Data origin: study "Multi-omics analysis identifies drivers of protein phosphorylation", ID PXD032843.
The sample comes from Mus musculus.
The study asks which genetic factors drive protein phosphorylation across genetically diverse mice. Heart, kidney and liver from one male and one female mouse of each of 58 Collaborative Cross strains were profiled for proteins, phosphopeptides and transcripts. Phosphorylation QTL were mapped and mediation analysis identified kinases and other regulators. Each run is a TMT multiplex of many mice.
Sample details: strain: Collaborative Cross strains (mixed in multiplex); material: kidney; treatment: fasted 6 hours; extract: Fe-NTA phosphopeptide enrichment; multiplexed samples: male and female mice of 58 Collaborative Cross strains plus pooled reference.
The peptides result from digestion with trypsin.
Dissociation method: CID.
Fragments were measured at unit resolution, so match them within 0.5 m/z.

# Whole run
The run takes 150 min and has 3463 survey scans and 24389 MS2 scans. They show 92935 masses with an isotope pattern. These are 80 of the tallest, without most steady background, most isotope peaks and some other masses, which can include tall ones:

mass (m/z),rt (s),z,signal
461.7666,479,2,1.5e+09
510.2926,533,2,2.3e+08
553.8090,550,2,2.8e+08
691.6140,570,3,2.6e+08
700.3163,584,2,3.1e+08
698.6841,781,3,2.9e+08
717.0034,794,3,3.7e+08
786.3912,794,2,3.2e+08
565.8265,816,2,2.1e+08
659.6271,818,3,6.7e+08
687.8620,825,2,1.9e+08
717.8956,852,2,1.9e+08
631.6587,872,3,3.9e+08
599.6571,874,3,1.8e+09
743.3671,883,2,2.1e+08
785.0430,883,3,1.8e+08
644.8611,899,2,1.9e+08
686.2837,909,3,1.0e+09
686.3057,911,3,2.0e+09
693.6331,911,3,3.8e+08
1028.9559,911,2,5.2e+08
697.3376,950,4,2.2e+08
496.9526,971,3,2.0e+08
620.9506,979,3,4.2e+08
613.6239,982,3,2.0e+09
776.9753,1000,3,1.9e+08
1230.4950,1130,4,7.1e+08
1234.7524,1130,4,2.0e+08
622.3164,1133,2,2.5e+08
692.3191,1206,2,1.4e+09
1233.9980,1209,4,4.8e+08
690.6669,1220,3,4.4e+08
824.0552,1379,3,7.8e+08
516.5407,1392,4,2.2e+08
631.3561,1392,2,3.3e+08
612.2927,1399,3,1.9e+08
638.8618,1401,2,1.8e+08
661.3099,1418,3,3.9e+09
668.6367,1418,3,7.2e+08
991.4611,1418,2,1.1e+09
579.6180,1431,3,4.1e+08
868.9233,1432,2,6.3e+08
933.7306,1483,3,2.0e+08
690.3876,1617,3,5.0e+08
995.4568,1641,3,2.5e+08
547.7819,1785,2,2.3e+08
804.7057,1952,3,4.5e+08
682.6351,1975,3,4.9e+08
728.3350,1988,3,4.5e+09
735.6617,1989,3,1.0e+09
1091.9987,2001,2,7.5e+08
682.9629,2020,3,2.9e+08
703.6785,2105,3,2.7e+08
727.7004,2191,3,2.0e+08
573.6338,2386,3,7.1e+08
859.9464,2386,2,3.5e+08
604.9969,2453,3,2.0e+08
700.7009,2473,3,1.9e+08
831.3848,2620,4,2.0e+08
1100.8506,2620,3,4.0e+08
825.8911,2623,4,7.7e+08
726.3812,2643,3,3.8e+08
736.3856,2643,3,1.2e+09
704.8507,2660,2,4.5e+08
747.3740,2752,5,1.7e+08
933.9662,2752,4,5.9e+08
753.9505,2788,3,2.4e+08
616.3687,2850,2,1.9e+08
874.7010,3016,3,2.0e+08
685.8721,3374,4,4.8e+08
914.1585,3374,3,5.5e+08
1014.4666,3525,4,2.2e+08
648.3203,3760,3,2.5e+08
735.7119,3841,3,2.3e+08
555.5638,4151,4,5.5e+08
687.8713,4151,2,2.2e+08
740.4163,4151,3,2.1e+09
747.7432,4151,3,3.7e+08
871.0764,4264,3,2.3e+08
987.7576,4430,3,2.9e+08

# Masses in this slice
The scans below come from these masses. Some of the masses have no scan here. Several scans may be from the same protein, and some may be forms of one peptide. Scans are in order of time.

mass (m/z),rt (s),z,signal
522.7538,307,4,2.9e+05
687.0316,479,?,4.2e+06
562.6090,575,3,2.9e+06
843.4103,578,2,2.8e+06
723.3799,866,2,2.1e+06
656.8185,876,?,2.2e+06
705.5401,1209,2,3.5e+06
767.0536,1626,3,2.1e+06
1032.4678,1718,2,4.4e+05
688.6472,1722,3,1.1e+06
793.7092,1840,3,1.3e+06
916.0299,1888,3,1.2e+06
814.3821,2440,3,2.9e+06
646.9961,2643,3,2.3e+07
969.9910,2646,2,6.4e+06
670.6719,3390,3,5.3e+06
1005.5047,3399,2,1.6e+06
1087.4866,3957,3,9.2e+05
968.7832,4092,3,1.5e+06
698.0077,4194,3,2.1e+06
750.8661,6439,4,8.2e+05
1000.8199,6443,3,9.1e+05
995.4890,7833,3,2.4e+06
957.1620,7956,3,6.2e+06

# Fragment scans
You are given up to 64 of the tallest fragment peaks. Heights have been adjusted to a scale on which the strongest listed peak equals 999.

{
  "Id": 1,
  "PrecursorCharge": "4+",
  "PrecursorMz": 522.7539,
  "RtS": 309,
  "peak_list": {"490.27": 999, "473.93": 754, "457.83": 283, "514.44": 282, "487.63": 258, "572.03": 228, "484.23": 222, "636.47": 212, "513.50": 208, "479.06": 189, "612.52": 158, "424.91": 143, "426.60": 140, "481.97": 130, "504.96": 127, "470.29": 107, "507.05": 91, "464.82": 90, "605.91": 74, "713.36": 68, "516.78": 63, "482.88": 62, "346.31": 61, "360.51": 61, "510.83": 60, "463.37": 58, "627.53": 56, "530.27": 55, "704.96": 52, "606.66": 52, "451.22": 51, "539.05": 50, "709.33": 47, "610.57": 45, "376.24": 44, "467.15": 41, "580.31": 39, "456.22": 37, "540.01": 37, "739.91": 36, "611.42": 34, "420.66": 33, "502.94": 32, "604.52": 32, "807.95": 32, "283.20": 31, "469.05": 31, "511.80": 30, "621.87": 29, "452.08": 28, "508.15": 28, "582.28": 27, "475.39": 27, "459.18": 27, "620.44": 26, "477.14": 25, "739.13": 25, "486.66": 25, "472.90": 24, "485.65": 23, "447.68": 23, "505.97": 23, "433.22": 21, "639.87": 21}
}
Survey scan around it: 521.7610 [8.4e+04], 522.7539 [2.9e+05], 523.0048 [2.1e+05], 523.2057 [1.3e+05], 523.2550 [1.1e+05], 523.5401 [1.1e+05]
Annotated peaks: 713.36 is y7, 479.06 is y9^2 +SR, 514.44 is y10^2 +A, 572.03 is y11^2 +D, 636.47 is y12^2 +E, 376.24 is b1 +(tmtpro)-A, 473.93 is b5^2, 582.28 is b3-H3PO4, 424.91 is b5-H3PO4^2 or y12^3
Rank 1: (tmtpro)-AHS(ph)HEDASRPAATPTR
Reliability: 95%
Other candidates: -
From: Signal-induced proliferation-associated protein 1 (Sipa1, P46062)

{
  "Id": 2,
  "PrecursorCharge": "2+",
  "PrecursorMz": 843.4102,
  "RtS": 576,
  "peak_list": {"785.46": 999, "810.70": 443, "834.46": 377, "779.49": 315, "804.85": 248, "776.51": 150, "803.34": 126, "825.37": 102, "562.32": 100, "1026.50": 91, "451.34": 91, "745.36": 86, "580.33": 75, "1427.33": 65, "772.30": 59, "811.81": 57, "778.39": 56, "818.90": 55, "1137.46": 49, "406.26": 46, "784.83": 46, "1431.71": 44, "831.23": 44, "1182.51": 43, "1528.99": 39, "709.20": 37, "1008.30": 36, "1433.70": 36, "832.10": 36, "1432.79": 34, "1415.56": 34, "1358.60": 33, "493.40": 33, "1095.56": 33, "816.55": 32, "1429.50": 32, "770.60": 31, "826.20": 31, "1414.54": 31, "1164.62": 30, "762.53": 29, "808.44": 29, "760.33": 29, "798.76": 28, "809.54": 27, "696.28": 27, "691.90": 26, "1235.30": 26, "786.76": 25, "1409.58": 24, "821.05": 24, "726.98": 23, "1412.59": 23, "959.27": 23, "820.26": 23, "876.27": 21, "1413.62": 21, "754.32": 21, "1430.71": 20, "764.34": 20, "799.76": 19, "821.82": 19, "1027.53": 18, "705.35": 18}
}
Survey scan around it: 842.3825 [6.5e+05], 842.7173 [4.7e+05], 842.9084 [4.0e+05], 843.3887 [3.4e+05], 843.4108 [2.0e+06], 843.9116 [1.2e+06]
Annotated peaks: 451.34 is y1 +K(tmtpro), 580.33 is y2 +E, 810.70 is y4 +TE, 1026.50 is y6 +SE, 406.26 is b1 +(tmtpro)-T, 493.40 is b2 +S, 876.27 is b5 +S(ph)SE, 1095.56 is y7-H3PO4, 1182.51 is y8-H3PO4, 562.32 is b3-H3PO4, 778.39 is b5-H3PO4, 1137.46 is b8-H3PO4, 834.46 is prec-H2O^2, 811.81 is y4 isotope, 1027.53 is y6 isotope
Rank 1: (tmtpro)-TSS(ph)SETEEK(tmtpro)
Reliability: 90%
Other candidates: -
From: CD2-associated protein (Cd2ap, Q9JLQ0)

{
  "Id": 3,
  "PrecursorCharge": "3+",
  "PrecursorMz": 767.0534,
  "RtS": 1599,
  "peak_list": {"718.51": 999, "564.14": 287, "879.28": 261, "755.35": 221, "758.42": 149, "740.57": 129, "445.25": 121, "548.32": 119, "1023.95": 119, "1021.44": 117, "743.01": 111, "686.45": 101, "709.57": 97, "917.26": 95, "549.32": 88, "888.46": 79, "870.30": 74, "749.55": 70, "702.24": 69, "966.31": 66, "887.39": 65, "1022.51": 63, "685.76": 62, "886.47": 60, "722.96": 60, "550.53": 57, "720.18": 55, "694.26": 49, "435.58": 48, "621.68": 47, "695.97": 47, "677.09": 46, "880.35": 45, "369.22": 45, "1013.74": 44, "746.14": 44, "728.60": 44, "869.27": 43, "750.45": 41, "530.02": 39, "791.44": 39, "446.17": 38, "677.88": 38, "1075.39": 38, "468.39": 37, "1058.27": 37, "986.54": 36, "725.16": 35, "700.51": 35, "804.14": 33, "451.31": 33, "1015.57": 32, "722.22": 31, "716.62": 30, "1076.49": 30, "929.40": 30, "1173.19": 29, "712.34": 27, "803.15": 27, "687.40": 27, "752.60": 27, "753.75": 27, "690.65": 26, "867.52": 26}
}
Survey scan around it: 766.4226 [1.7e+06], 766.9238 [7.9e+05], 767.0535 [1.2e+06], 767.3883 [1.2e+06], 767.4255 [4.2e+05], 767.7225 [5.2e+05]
Annotated peaks: 369.22 is y3 +PPR, 468.39 is y4 +V, 694.26 is y6 +PE, 564.14 is y7^2 +K(tmtpro), 879.28 is y13^2, 929.40 is b6, 445.25 is b2-H3PO4, 867.52 is b11-H3PO4^2, 917.26 is b12-H3PO4^2, 446.17 is b2-H3PO4 isotope
Rank 1: (tmtpro)-AS(ph)PSSDEDK(tmtpro)PEVPPR
Reliability: 90%
Other candidates: (tmtpro)-ASPS(ph)SDEDK(tmtpro)PEVPPR - 5%
Localization is not certain.
From: ERBB receptor feedback inhibitor 1 (Errfi1, Q99JZ7)

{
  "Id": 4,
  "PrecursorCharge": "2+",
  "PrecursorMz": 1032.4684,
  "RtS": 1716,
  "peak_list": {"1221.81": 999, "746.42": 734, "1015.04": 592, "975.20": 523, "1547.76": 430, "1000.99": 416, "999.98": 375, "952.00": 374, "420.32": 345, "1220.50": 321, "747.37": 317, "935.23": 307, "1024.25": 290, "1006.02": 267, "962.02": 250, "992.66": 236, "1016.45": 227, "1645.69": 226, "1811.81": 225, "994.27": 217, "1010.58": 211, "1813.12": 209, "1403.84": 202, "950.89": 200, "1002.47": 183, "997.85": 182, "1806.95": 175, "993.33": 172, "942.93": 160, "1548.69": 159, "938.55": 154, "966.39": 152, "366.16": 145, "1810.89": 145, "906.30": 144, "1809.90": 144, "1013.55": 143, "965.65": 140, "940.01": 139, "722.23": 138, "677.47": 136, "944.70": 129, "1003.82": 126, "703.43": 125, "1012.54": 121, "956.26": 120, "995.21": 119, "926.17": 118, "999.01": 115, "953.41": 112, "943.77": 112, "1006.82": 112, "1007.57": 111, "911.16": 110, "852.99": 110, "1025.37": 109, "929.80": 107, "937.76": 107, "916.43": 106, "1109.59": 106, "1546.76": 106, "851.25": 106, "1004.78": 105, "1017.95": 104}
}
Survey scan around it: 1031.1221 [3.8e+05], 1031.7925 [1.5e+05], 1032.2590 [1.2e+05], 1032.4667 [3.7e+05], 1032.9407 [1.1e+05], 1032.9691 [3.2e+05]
Annotated peaks: 1024.25 is y9, 1220.50 is y11 +PV, 420.32 is b1 +(tmtpro)-D, 677.47 is b4 +GSI, 1546.76 is y15-H3PO4, 746.42 is b5-H3PO4, 1109.59 is b8-H2O, 1012.54 is a7, 747.37 is b5-H3PO4 isotope, 1025.37 is y9 isotope
Rank 1: (tmtpro)-DGSIS(ph)PVSSEC(cam)SAVER
Reliability: 90%
Other candidates: -
From: Zinc finger and BTB domain-containing protein 44 (Zbtb44, Q8R0A2)

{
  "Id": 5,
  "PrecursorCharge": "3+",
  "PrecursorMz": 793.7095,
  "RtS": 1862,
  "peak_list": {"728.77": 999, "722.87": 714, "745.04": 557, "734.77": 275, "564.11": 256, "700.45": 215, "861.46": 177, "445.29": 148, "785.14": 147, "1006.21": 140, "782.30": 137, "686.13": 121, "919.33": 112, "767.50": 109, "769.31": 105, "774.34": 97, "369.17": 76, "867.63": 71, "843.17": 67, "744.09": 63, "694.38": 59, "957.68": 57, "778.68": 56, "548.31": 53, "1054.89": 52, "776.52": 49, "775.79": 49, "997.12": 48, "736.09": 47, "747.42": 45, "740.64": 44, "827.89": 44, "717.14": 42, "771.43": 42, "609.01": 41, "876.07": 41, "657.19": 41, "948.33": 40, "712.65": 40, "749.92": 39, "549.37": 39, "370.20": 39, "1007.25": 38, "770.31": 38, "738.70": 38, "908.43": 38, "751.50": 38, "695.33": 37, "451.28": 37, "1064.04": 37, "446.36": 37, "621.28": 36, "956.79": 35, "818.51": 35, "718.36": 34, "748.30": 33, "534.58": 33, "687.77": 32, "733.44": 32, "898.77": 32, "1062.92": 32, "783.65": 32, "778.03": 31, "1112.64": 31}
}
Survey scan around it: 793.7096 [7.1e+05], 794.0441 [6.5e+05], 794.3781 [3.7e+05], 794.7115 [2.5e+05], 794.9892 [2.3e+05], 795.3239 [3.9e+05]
Compared with scan 3, the neutral mass is about 79.97 Da heavier. The peaks in common include scan 3's y3, y6 and y7^2. Shifted by that mass, divided by the ion's charge: that scan's y13^2 to 919.33.
Annotated peaks: 369.17 is y3 +PPR, 694.38 is y6 +PEV, 564.11 is y7^2 +K(tmtpro), 686.13 is y9^2 +ED, 919.33 is y13^2, 1006.21 is b12^2, 778.03 is y11-H3PO4^2, 861.46 is y12-H2O^2, 445.29 is b2-H3PO4, 734.77 is y10-H2O^2 or y10-NH3^2, 446.36 is b2-H3PO4 isotope
Rank 1: (tmtpro)-AS(ph)PSS(ph)DEDK(tmtpro)PEVPPR
Reliability: 65%
Other candidates: (tmtpro)-AS(ph)PS(ph)SDEDK(tmtpro)PEVPPR - 20%; (tmtpro)-ASPS(ph)S(ph)DEDK(tmtpro)PEVPPR - 10%
Localization is not certain.
From: ERBB receptor feedback inhibitor 1 (Errfi1, Q99JZ7)

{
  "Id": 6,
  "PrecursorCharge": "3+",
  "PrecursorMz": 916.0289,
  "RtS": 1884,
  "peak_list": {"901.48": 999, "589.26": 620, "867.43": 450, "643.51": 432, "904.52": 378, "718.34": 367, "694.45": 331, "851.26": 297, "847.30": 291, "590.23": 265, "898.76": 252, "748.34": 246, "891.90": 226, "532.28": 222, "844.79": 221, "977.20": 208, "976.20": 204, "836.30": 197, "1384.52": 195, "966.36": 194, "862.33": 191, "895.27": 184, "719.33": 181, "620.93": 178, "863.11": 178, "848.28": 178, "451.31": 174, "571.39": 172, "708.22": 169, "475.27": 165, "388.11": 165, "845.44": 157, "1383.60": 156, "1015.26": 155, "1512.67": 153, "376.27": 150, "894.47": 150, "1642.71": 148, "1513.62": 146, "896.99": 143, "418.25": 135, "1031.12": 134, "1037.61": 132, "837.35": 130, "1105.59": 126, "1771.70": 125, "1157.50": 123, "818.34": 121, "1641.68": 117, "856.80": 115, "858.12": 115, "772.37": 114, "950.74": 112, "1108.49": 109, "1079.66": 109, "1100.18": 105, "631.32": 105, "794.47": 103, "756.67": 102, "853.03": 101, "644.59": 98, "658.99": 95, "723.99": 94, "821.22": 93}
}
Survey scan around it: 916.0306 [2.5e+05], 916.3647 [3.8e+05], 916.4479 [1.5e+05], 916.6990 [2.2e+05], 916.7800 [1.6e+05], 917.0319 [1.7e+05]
Annotated peaks: 418.25 is y4, 475.27 is y5 +G, 532.28 is y6 +G, 589.26 is y7 +G, 718.34 is y8 +E, 847.30 is y9 +E, 1105.59 is y11 +EE, 1157.50 is y21^2, 376.27 is b1 +(tmtpro)-A, 643.51 is b4 +GPL, 1383.60 is b10, 1512.67 is b11 +E, 756.67 is b11^2, 1641.68 is b12 +E, 821.22 is b12^2, 1079.66 is b16^2, 772.37 is b12-H3PO4^2, 901.48 is b14-H3PO4^2, 966.36 is b15-H3PO4^2, 590.23 is y7 isotope, 644.59 is b4 isotope, 719.33 is y8 isotope, 848.28 is y9 isotope, 1513.62 is b11 isotope, 1642.71 is b12 isotope
Rank 1: (tmtpro)-AGPLGGS(ph)S(ph)YEEEEEEEGGGGGER
Reliability: 70%
Other candidates: (tmtpro)-AGPLGGSS(ph)Y(ph)EEEEEEEGGGGGER - 20%; (tmtpro)-AGPLGGS(ph)SY(ph)EEEEEEEGGGGGER - 10%
Localization is not certain.
From: Nectin-1 (Nectin1, Q9JKF6)

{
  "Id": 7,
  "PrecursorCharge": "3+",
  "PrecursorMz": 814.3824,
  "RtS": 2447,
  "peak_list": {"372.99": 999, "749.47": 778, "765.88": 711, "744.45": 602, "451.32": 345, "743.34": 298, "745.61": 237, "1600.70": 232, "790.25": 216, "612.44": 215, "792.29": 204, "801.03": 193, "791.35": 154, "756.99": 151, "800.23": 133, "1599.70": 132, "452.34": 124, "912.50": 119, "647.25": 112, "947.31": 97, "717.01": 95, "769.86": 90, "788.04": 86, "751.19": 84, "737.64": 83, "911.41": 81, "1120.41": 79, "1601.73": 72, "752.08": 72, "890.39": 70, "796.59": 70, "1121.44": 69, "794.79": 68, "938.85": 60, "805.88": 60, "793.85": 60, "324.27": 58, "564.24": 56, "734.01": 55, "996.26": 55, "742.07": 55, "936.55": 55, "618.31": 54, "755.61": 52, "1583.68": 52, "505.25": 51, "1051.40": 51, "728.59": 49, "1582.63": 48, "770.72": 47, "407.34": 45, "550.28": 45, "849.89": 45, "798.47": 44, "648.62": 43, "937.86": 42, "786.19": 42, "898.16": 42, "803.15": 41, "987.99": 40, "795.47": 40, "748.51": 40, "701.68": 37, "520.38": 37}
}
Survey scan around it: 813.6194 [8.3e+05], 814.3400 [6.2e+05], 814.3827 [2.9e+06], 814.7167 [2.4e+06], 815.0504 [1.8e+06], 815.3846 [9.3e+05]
Annotated peaks: 451.32 is y1 +K(tmtpro), 550.28 is y2 +V, 324.27 is y3^2 +P, 744.45 is y4 +P, 372.99 is y4^2, 911.41 is y5 +S(ph), 520.38 is y6^2 +Q, 612.44 is y8^2 +PS, 912.50 is y13^2, 505.25 is b2 +(tmtpro)-AE, 618.31 is b3 +L, 936.55 is b6 +GM(ox)N, 1051.40 is b7 +D, 701.68 is b10^2 +S(ph)PS, 765.88 is b11^2 +Q, 407.34 is y5-H3PO4^2, 1120.41 is b8-H3PO4, 717.01 is b11-H3PO4^2, 756.99 is b11-H2O^2, 1599.70 is b12-H3PO4, 800.23 is b12-H3PO4^2, 947.31 is b15-H3PO4^2, 452.34 is y1 isotope, 745.61 is y4 isotope, 1121.44 is b8-H3PO4 isotope
Rank 1: (tmtpro)-AELGM(ox)NDS(ph)PSQS(ph)PPVK(tmtpro)
Reliability: 85%
Other candidates: (tmtpro)-AELGM(ox)NDS(ph)PS(ph)QSPPVK(tmtpro) - 5%
Localization is not certain.
From: Acetyl-coenzyme A synthetase, cytoplasmic (Acss2, Q9QXG4)

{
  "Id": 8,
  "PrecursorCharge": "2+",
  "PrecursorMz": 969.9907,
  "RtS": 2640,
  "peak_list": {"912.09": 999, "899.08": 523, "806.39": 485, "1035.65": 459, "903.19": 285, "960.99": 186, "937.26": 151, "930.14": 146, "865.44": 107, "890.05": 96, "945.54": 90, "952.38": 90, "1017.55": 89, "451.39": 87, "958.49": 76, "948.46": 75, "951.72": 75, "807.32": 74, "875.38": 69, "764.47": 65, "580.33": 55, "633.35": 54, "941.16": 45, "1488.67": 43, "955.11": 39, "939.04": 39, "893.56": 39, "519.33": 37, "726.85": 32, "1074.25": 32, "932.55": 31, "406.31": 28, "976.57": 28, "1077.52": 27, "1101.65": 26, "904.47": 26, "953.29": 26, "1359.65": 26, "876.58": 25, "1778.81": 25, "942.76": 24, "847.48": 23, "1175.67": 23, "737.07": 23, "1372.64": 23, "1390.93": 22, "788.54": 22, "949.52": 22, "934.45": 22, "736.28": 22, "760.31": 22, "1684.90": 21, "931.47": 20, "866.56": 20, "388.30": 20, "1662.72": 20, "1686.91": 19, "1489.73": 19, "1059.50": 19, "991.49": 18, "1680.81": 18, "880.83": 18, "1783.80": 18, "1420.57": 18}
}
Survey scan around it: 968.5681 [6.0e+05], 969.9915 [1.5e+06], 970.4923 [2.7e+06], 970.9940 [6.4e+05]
Annotated peaks: 451.39 is y1 +K(tmtpro), 580.33 is y2 +E, 806.39 is y4 +PE, 1175.67 is y7 +TTS(ph), 1420.57 is y9 +NM, 406.31 is b1 +(tmtpro)-T, 519.33 is b2 +L, 633.35 is b3 +N, 764.47 is b4 +M, 865.44 is b5 +T, 1359.65 is b9, 1488.67 is b10 +E, 788.54 is y4-H2O, 875.38 is y5-H3PO4, 976.57 is y6-H3PO4, 1077.52 is y7-H3PO4, 847.48 is b5-H2O, 948.46 is b6-H2O, 1035.65 is b7-H3PO4, 960.99 is prec-H2O^2, 807.32 is y4 isotope, 866.56 is b5 isotope, 1489.73 is b10 isotope
Rank 1: (tmtpro)-TLNMTTS(ph)PEEK(tmtpro)
Reliability: 85%
Other candidates: (tmtpro)-TLNMTT(ph)SPEEK(tmtpro) - 15%
Localization is not certain.
From: GMP synthase [glutamine-hydrolyzing] (Gmps, Q3THK7)

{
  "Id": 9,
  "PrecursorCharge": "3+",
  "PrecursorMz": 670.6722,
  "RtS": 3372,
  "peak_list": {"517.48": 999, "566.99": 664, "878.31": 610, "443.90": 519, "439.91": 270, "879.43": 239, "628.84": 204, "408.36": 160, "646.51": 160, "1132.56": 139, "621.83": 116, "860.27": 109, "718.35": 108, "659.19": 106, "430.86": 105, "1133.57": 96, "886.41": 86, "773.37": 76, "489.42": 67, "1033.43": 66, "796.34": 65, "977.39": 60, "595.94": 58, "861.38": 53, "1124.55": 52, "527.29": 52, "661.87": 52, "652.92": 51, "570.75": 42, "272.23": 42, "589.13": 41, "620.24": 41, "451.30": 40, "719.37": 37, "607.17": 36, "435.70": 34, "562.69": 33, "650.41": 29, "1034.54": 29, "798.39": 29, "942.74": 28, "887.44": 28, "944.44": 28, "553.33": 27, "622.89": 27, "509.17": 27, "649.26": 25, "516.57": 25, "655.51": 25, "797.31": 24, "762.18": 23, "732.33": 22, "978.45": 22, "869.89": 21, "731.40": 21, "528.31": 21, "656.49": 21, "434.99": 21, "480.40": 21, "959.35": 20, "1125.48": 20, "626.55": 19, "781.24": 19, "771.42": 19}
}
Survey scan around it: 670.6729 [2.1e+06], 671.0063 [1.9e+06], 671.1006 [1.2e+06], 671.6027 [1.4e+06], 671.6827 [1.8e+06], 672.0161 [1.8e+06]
Annotated peaks: 272.23 is y2 +PR, 527.29 is y5 +PGT, 781.24 is y7 +SS(ph), 878.31 is y8 +P, 439.91 is y8^2, 977.39 is y9 +V, 1124.55 is y10 +F, 562.69 is y10^2, 646.51 is y12^2 +PA, 718.35 is b4, 408.36 is b5^2 +P, 886.41 is b6 +A, 443.90 is b6^2, 1033.43 is b7 +F, 517.48 is b7^2, 1132.56 is b8 +V, 566.99 is b8^2, 659.19 is b10^2 +PS, 860.27 is y8-H2O, 430.86 is y8-H2O^2, 959.35 is y9-H2O, 798.39 is b5-NH3, 528.31 is y5 isotope, 861.38 is y8-H2O isotope, 887.44 is b6 isotope, 978.45 is y9 isotope, 1034.54 is b7 isotope, 1125.48 is y10 isotope, 1133.57 is b8 isotope
Rank 1: (tmtpro)-GIENPAFVPSS(ph)PGTPR
Reliability: 55%
Other candidates: (tmtpro)-GIENPAFVPSSPGT(ph)PR - 40%
Localization is not certain.
From: Solute carrier organic anion transporter family member 4C1 (Slco4c1, Q8BGD4)

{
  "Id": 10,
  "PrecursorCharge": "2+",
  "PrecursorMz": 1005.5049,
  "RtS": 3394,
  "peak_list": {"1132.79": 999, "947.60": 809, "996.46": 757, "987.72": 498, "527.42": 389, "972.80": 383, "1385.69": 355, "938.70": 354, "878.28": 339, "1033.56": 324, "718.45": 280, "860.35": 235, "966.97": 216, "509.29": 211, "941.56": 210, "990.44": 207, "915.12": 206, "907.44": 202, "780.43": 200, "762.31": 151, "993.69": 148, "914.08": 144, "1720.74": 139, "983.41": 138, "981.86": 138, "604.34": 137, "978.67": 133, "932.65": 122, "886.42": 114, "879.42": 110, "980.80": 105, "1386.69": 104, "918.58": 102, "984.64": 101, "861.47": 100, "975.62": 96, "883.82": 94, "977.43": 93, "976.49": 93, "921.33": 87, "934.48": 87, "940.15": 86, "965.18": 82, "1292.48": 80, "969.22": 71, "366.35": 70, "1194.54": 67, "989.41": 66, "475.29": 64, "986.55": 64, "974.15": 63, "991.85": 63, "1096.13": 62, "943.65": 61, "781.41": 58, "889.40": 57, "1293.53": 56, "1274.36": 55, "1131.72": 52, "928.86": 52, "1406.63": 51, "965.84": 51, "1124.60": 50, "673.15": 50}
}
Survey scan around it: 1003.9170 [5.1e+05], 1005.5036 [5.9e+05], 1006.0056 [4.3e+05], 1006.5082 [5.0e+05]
Annotated peaks: 527.42 is y5, 878.28 is y8 +PSS(ph), 977.43 is y9 +V, 1124.60 is y10 +F, 1292.48 is y12 +PA, 1406.63 is y13 +N, 475.29 is b2 +(tmtpro)-GI, 604.34 is b3 +E, 718.45 is b4 +N, 886.42 is b6 +PA, 1033.56 is b7 +F, 1132.79 is b8 +V, 509.29 is y5-H2O, 780.43 is y8-H3PO4, 860.35 is y8-H2O, 1194.54 is y12-H3PO4, 1385.69 is b11-H3PO4, 1720.74 is b14-H2O, 996.46 is prec-H2O^2, 861.47 is y8-H2O isotope, 1293.53 is y12 isotope, 1386.69 is b11-H3PO4 isotope
Rank 1: (tmtpro)-GIENPAFVPSS(ph)PGTPR
Reliability: 85%
Other candidates: (tmtpro)-GIENPAFVPS(ph)SPGTPR - 15%
Localization is not certain.
From: Solute carrier organic anion transporter family member 4C1 (Slco4c1, Q8BGD4)

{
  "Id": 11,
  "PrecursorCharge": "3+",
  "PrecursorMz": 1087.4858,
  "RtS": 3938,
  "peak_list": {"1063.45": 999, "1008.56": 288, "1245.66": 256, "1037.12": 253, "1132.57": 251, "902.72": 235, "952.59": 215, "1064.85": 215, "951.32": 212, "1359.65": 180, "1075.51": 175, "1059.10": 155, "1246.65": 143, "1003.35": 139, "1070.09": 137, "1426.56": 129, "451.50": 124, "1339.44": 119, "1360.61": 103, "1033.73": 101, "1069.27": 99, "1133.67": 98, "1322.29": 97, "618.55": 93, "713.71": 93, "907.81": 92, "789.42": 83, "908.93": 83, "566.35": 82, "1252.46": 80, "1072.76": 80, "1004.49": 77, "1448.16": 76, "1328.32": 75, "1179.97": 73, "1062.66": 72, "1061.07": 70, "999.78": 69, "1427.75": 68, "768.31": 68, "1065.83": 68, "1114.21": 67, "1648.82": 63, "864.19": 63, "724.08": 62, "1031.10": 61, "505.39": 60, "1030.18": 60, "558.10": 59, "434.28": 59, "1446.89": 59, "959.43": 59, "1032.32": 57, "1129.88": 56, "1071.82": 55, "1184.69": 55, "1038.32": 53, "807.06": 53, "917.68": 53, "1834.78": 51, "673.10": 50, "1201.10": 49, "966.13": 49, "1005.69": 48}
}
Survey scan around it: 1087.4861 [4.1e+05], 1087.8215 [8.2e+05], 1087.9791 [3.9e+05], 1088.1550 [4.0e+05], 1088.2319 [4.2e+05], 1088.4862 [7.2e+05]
Annotated peaks: 451.50 is y1 +K(tmtpro), 566.35 is y2 +D, 768.31 is y4 +SD, 1252.46 is y8, 1339.44 is y9 +S, 1426.56 is y10 +S, 713.71 is y10^2, 807.06 is y12^2 +GE, 864.19 is y13^2 +D, 907.81 is y14^2 +S, 951.32 is y15^2 +S, 1008.56 is y16^2 +N, 1064.85 is y17^2 +L, 1179.97 is y19^2 +TE, 1322.29 is y22^2 +GNL, 505.39 is b2 +(tmtpro)-EA, 618.55 is b3 +L, 789.42 is b5 +GN, 1003.35 is b7 +LT, 1132.57 is b8 +E, 1245.66 is b9 +L, 1359.65 is b10 +N, 1446.89 is b11 +S, 1648.82 is b13 +SD, 1834.78 is b15 +GE, 959.43 is y16-H3PO4^2, 902.72 is b6 or y15-H3PO4^2, 952.59 is b16-H2O^2 or y6-H3PO4, 1004.49 is b7 isotope, 1133.67 is b8 isotope, 1246.65 is b9 isotope, 1360.61 is b10 isotope, 1427.75 is y10 isotope
Rank 1: (tmtpro)-EALGNLTELNSSDGESSSDS(ph)DSDDK(tmtpro)
Reliability: 70%
Other candidates: (tmtpro)-EALGNLTELNSSDGESSSDSDS(ph)DDK(tmtpro) - 15%; (tmtpro)-EALGNLTELNSSDGESSS(ph)DSDSDDK(tmtpro) - 5%
Localization is not certain.
From: Small ribosomal subunit protein mS39 (Ptcd3, Q14C51)

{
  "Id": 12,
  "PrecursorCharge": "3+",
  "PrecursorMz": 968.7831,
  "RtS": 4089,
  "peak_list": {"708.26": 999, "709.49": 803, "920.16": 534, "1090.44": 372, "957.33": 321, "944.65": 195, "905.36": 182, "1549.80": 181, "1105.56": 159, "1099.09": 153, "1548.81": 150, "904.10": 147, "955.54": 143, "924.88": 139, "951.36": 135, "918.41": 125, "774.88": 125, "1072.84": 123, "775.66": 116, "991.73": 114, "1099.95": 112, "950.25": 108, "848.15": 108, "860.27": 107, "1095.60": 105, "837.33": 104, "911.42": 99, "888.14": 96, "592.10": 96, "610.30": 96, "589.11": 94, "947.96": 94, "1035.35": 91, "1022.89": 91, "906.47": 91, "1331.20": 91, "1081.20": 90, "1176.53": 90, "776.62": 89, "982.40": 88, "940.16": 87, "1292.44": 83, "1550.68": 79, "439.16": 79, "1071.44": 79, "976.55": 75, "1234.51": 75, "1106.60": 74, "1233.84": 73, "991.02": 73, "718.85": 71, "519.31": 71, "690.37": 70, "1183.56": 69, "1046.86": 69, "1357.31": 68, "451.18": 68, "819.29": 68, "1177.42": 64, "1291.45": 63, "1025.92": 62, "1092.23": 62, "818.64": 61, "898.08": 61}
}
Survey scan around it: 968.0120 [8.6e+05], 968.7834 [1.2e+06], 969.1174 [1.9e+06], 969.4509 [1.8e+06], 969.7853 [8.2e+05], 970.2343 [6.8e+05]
Annotated peaks: 439.16 is y3 +S(ph)PR, 708.26 is y6 +PAT, 837.33 is y7 +E, 519.31 is b2 +(tmtpro)-TI, 905.36 is b6, 976.55 is b7 +A, 1105.56 is b8 +E, 1176.53 is b9 +A, 718.85 is b12^2 +DSG, 1548.81 is b13 +L, 774.88 is b13^2, 818.64 is b14^2 +S, 991.02 is b17^2 +TDE, 1099.09 is b19^2 +SE, 1183.56 is b21^2 +PA, 1233.84 is b22^2 +T, 610.30 is y6-H3PO4, 819.29 is y7-H2O, 1035.35 is y9-H2O, 951.36 is y19-H3PO4^2, 1090.44 is b19-H2O^2, 906.47 is b6 isotope, 1106.60 is b8 isotope, 1177.42 is b9 isotope
Rank 1: (tmtpro)-TIGSLEAEADSGLSTDESEPATS(ph)PR
Reliability: 95%
Other candidates: -
From: Specifically androgen-regulated gene protein (Sarg, Q8BI29)

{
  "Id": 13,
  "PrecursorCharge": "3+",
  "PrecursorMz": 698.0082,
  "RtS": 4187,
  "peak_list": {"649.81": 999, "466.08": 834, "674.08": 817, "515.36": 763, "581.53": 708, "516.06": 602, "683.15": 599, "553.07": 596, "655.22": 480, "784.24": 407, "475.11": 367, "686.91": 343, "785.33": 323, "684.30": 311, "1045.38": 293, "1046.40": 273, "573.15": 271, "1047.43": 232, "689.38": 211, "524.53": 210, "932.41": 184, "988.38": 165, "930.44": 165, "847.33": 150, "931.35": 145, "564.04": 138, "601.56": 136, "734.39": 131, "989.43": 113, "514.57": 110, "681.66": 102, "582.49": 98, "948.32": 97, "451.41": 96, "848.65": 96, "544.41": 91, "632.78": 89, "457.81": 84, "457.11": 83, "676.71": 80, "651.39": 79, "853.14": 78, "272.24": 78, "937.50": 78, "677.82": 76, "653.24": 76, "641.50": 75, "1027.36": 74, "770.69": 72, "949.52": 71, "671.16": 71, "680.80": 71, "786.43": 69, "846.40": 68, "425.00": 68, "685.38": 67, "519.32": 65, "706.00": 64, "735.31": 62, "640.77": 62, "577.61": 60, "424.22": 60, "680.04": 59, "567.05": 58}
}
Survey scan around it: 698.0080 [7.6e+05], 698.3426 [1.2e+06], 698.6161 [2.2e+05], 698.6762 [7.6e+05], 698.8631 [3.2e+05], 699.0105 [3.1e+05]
Annotated peaks: 272.24 is y2 +PR, 683.15 is y5 +PM(ox)S(ph), 784.24 is y6 +T, 931.35 is y7 +F, 988.38 is y8 +G, 1045.38 is y9 +G, 573.15 is y10^2 +V, 680.04 is y12^2 +LT, 519.32 is b2 +(tmtpro)-DV, 734.39 is b4 +TN, 847.33 is b5 +L, 948.32 is b6 +T, 553.07 is b8^2 +VG, 581.53 is b9^2 +G, 655.22 is b10^2 +F, 1027.36 is y9-H2O, 930.44 is b6-H2O, 684.30 is y5 isotope, 735.31 is b4 isotope, 949.52 is b6 isotope, 989.43 is y8 isotope
Rank 1: (tmtpro)-DVTNLTVGGFTPM(ox)S(ph)PR
Reliability: 95%
Other candidates: -
From: Transcription elongation factor SPT5 (Supt5h, O55201)

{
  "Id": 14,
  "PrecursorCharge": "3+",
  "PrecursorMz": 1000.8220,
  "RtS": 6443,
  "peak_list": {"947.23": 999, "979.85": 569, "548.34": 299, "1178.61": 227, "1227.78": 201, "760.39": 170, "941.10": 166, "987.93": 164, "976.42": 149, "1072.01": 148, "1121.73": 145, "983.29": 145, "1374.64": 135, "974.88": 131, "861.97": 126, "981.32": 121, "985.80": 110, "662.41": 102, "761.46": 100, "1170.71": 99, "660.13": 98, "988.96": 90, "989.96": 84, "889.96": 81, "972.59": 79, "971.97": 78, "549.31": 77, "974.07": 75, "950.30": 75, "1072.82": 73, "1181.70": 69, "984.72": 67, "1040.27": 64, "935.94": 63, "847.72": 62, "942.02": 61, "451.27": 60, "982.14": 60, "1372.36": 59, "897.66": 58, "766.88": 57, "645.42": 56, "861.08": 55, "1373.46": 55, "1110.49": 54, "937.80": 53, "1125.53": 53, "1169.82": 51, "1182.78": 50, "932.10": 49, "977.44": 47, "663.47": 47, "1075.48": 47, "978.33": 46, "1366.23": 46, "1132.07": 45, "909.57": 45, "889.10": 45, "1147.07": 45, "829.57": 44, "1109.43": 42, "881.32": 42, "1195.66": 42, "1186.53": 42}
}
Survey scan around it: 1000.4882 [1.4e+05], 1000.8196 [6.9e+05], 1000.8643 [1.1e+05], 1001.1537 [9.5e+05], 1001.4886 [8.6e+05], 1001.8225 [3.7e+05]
Annotated peaks: 451.27 is y1 +K(tmtpro), 548.34 is y2 +P, 662.41 is y3 +N, 1075.48 is y6 +S(ph)FV, 1178.61 is y17^2, 645.42 is b3 +(tmtpro)-NLI, 760.39 is b4 +D, 1109.43 is b7 +SM(ox)D, 889.96 is b13^2, 1181.70 is y8-H3PO4, 660.13 is y9-H3PO4^2, 897.66 is y13-H3PO4^2, 976.42 is b6-H2O, 549.31 is y2 isotope, 663.47 is y3 isotope, 977.44 is b6-H2O isotope, 1182.78 is y8-H3PO4 isotope
Rank 1: (tmtpro)-NLIDSM(ox)DQEAFHGFS(ph)FVNPK(tmtpro)
Reliability: 99%
Other candidates: -
From: Protein kinase C delta type (Prkcd, P28867)

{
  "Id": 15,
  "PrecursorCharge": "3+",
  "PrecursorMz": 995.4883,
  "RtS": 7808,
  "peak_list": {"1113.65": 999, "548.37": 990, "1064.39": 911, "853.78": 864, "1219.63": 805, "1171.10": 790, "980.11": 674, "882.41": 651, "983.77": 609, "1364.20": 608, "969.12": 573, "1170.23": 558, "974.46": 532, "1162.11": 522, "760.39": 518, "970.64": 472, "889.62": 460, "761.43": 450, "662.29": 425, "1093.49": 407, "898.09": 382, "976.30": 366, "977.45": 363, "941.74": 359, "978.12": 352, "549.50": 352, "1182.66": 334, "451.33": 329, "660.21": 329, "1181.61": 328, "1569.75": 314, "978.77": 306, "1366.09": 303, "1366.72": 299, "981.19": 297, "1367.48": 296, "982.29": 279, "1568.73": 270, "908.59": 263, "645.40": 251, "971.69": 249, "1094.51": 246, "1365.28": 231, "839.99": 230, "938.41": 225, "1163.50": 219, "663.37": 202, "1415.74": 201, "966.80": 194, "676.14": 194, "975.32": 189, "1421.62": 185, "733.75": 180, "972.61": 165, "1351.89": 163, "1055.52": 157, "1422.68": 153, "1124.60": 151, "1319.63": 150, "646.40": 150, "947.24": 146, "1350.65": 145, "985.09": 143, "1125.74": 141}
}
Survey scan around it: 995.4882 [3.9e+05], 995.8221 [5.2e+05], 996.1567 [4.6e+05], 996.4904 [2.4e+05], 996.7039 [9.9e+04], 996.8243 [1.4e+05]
Against scan 14, this peptide measures about 16.00 Da lighter. Recurring here: that scan's b3, b4, y1, y2 and y3. Shifted by that mass: scan 14's b7 to 1093.49.
Annotated peaks: 451.33 is y1 +K(tmtpro), 548.37 is y2 +P, 662.29 is y3 +N, 761.43 is y4 +V, 908.59 is y5 +F, 645.40 is b3 +(tmtpro)-NLI, 760.39 is b4 +D, 1093.49 is b7 +SMD, 1350.65 is b9 +QE, 1421.62 is b10 +A, 1568.73 is b11 +F, 853.78 is b12^2 +H, 1162.11 is b17^2, 1124.60 is y7-H3PO4, 1181.61 is y8-H3PO4, 882.41 is y12^2 or b13^2, 1170.23 is b18-H3PO4^2 or y17^2, 549.50 is y2 isotope, 663.37 is y3 isotope, 1094.51 is b7 isotope, 1422.68 is b10 isotope, 1569.75 is b11 isotope
Rank 1: (tmtpro)-NLIDSMDQEAFHGFS(ph)FVNPK(tmtpro)
Reliability: 99%
Other candidates: -
From: Protein kinase C delta type (Prkcd, P28867)

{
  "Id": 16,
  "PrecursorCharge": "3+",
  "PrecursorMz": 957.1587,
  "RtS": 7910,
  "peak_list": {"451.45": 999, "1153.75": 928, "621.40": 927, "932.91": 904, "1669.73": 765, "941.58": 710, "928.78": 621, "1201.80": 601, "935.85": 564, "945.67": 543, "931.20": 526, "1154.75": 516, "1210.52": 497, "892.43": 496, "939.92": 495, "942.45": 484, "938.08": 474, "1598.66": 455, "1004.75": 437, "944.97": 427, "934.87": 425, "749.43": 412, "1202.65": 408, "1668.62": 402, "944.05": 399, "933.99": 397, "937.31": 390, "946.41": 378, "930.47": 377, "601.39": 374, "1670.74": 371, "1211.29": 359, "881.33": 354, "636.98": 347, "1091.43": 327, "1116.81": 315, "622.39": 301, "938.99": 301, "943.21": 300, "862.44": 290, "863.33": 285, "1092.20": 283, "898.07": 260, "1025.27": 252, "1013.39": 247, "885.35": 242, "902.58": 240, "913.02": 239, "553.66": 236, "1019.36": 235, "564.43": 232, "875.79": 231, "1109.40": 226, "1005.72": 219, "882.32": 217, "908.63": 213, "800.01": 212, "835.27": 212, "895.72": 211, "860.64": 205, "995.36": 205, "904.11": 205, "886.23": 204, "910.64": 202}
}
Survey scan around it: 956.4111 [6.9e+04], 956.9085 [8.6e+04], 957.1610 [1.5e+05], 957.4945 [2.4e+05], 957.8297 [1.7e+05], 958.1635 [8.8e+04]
Annotated peaks: 451.45 is y1 +K(tmtpro), 564.43 is y2 +L, 621.40 is y3 +G, 749.43 is y4 +Q, 862.44 is y5 +L, 1201.80 is y8 +PEI, 601.39 is y8^2, 636.98 is y9^2 +A, 881.33 is y13^2, 1109.40 is b7, 1668.62 is b12, 835.27 is b12^2, 1004.75 is b15^2 +PEI, 1153.75 is b18^2 +LQG, 1210.52 is b19^2 +L, 995.36 is b15-H2O^2, 622.39 is y3 isotope, 1202.65 is y8 isotope
Rank 1: (tmtpro)-AS(ph)TFC(cam)GTPDYIAPEILQGLK(tmtpro)
Reliability: 60%
Other candidates: (tmtpro)-AST(ph)FC(cam)GTPDYIAPEILQGLK(tmtpro) - 30%
Localization is not certain.
From: Protein kinase C delta type (Prkcd, P28867)

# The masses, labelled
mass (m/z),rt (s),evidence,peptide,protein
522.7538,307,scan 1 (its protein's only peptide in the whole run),(tmtpro)-AHS(ph)HEDASRPAATPTR,Sipa1 (rests on one peptide)
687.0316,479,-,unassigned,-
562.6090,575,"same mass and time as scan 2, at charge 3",(tmtpro)-TSS(ph)SETEEK(tmtpro),Cd2ap
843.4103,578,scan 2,(tmtpro)-TSS(ph)SETEEK(tmtpro),Cd2ap
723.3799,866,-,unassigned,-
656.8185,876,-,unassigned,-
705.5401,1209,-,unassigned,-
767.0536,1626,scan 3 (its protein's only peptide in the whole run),(tmtpro)-AS(ph)PSSDEDK(tmtpro)PEVPPR (site uncertain),Errfi1 (rests on one peptide)
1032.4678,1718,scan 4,(tmtpro)-DGSIS(ph)PVSSEC(cam)SAVER,Zbtb44
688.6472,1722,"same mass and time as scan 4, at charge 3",(tmtpro)-DGSIS(ph)PVSSEC(cam)SAVER,Zbtb44
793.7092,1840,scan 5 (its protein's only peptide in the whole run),(tmtpro)-AS(ph)PSS(ph)DEDK(tmtpro)PEVPPR (site uncertain),Errfi1 (rests on one peptide)
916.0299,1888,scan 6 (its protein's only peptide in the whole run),(tmtpro)-AGPLGGS(ph)S(ph)YEEEEEEEGGGGGER (site uncertain),Nectin1 (rests on one peptide)
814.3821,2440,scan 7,(tmtpro)-AELGM(ox)NDS(ph)PSQS(ph)PPVK(tmtpro) (site uncertain),Acss2
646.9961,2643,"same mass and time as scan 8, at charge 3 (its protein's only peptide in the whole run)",(tmtpro)-TLNMTTS(ph)PEEK(tmtpro) (site uncertain),Gmps (rests on one peptide)
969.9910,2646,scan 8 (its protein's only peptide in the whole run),(tmtpro)-TLNMTTS(ph)PEEK(tmtpro) (site uncertain),Gmps (rests on one peptide)
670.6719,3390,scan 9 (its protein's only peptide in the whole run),(tmtpro)-GIENPAFVPSS(ph)PGTPR (site uncertain),Slco4c1 (rests on one peptide)
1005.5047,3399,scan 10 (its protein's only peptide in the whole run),(tmtpro)-GIENPAFVPSS(ph)PGTPR (site uncertain),Slco4c1 (rests on one peptide)
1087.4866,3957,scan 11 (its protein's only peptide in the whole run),(tmtpro)-EALGNLTELNSSDGESSSDS(ph)DSDDK(tmtpro) (site uncertain),Ptcd3 (rests on one peptide)
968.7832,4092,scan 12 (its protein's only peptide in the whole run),(tmtpro)-TIGSLEAEADSGLSTDESEPATS(ph)PR,Sarg (rests on one peptide)
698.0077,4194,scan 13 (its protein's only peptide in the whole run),(tmtpro)-DVTNLTVGGFTPM(ox)S(ph)PR,Supt5h (rests on one peptide)
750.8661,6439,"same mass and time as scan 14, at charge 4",(tmtpro)-NLIDSM(ox)DQEAFHGFS(ph)FVNPK(tmtpro),Prkcd
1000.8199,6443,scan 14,(tmtpro)-NLIDSM(ox)DQEAFHGFS(ph)FVNPK(tmtpro),Prkcd
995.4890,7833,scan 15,(tmtpro)-NLIDSMDQEAFHGFS(ph)FVNPK(tmtpro),Prkcd
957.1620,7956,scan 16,(tmtpro)-AS(ph)TFC(cam)GTPDYIAPEILQGLK(tmtpro) (site uncertain),Prkcd

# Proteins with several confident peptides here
- Scans 14, 15 and 16: 2 peptides of Protein kinase C delta type (Prkcd, P28867). These scans cover residues 503-522 and 648-667 of its 674 residues.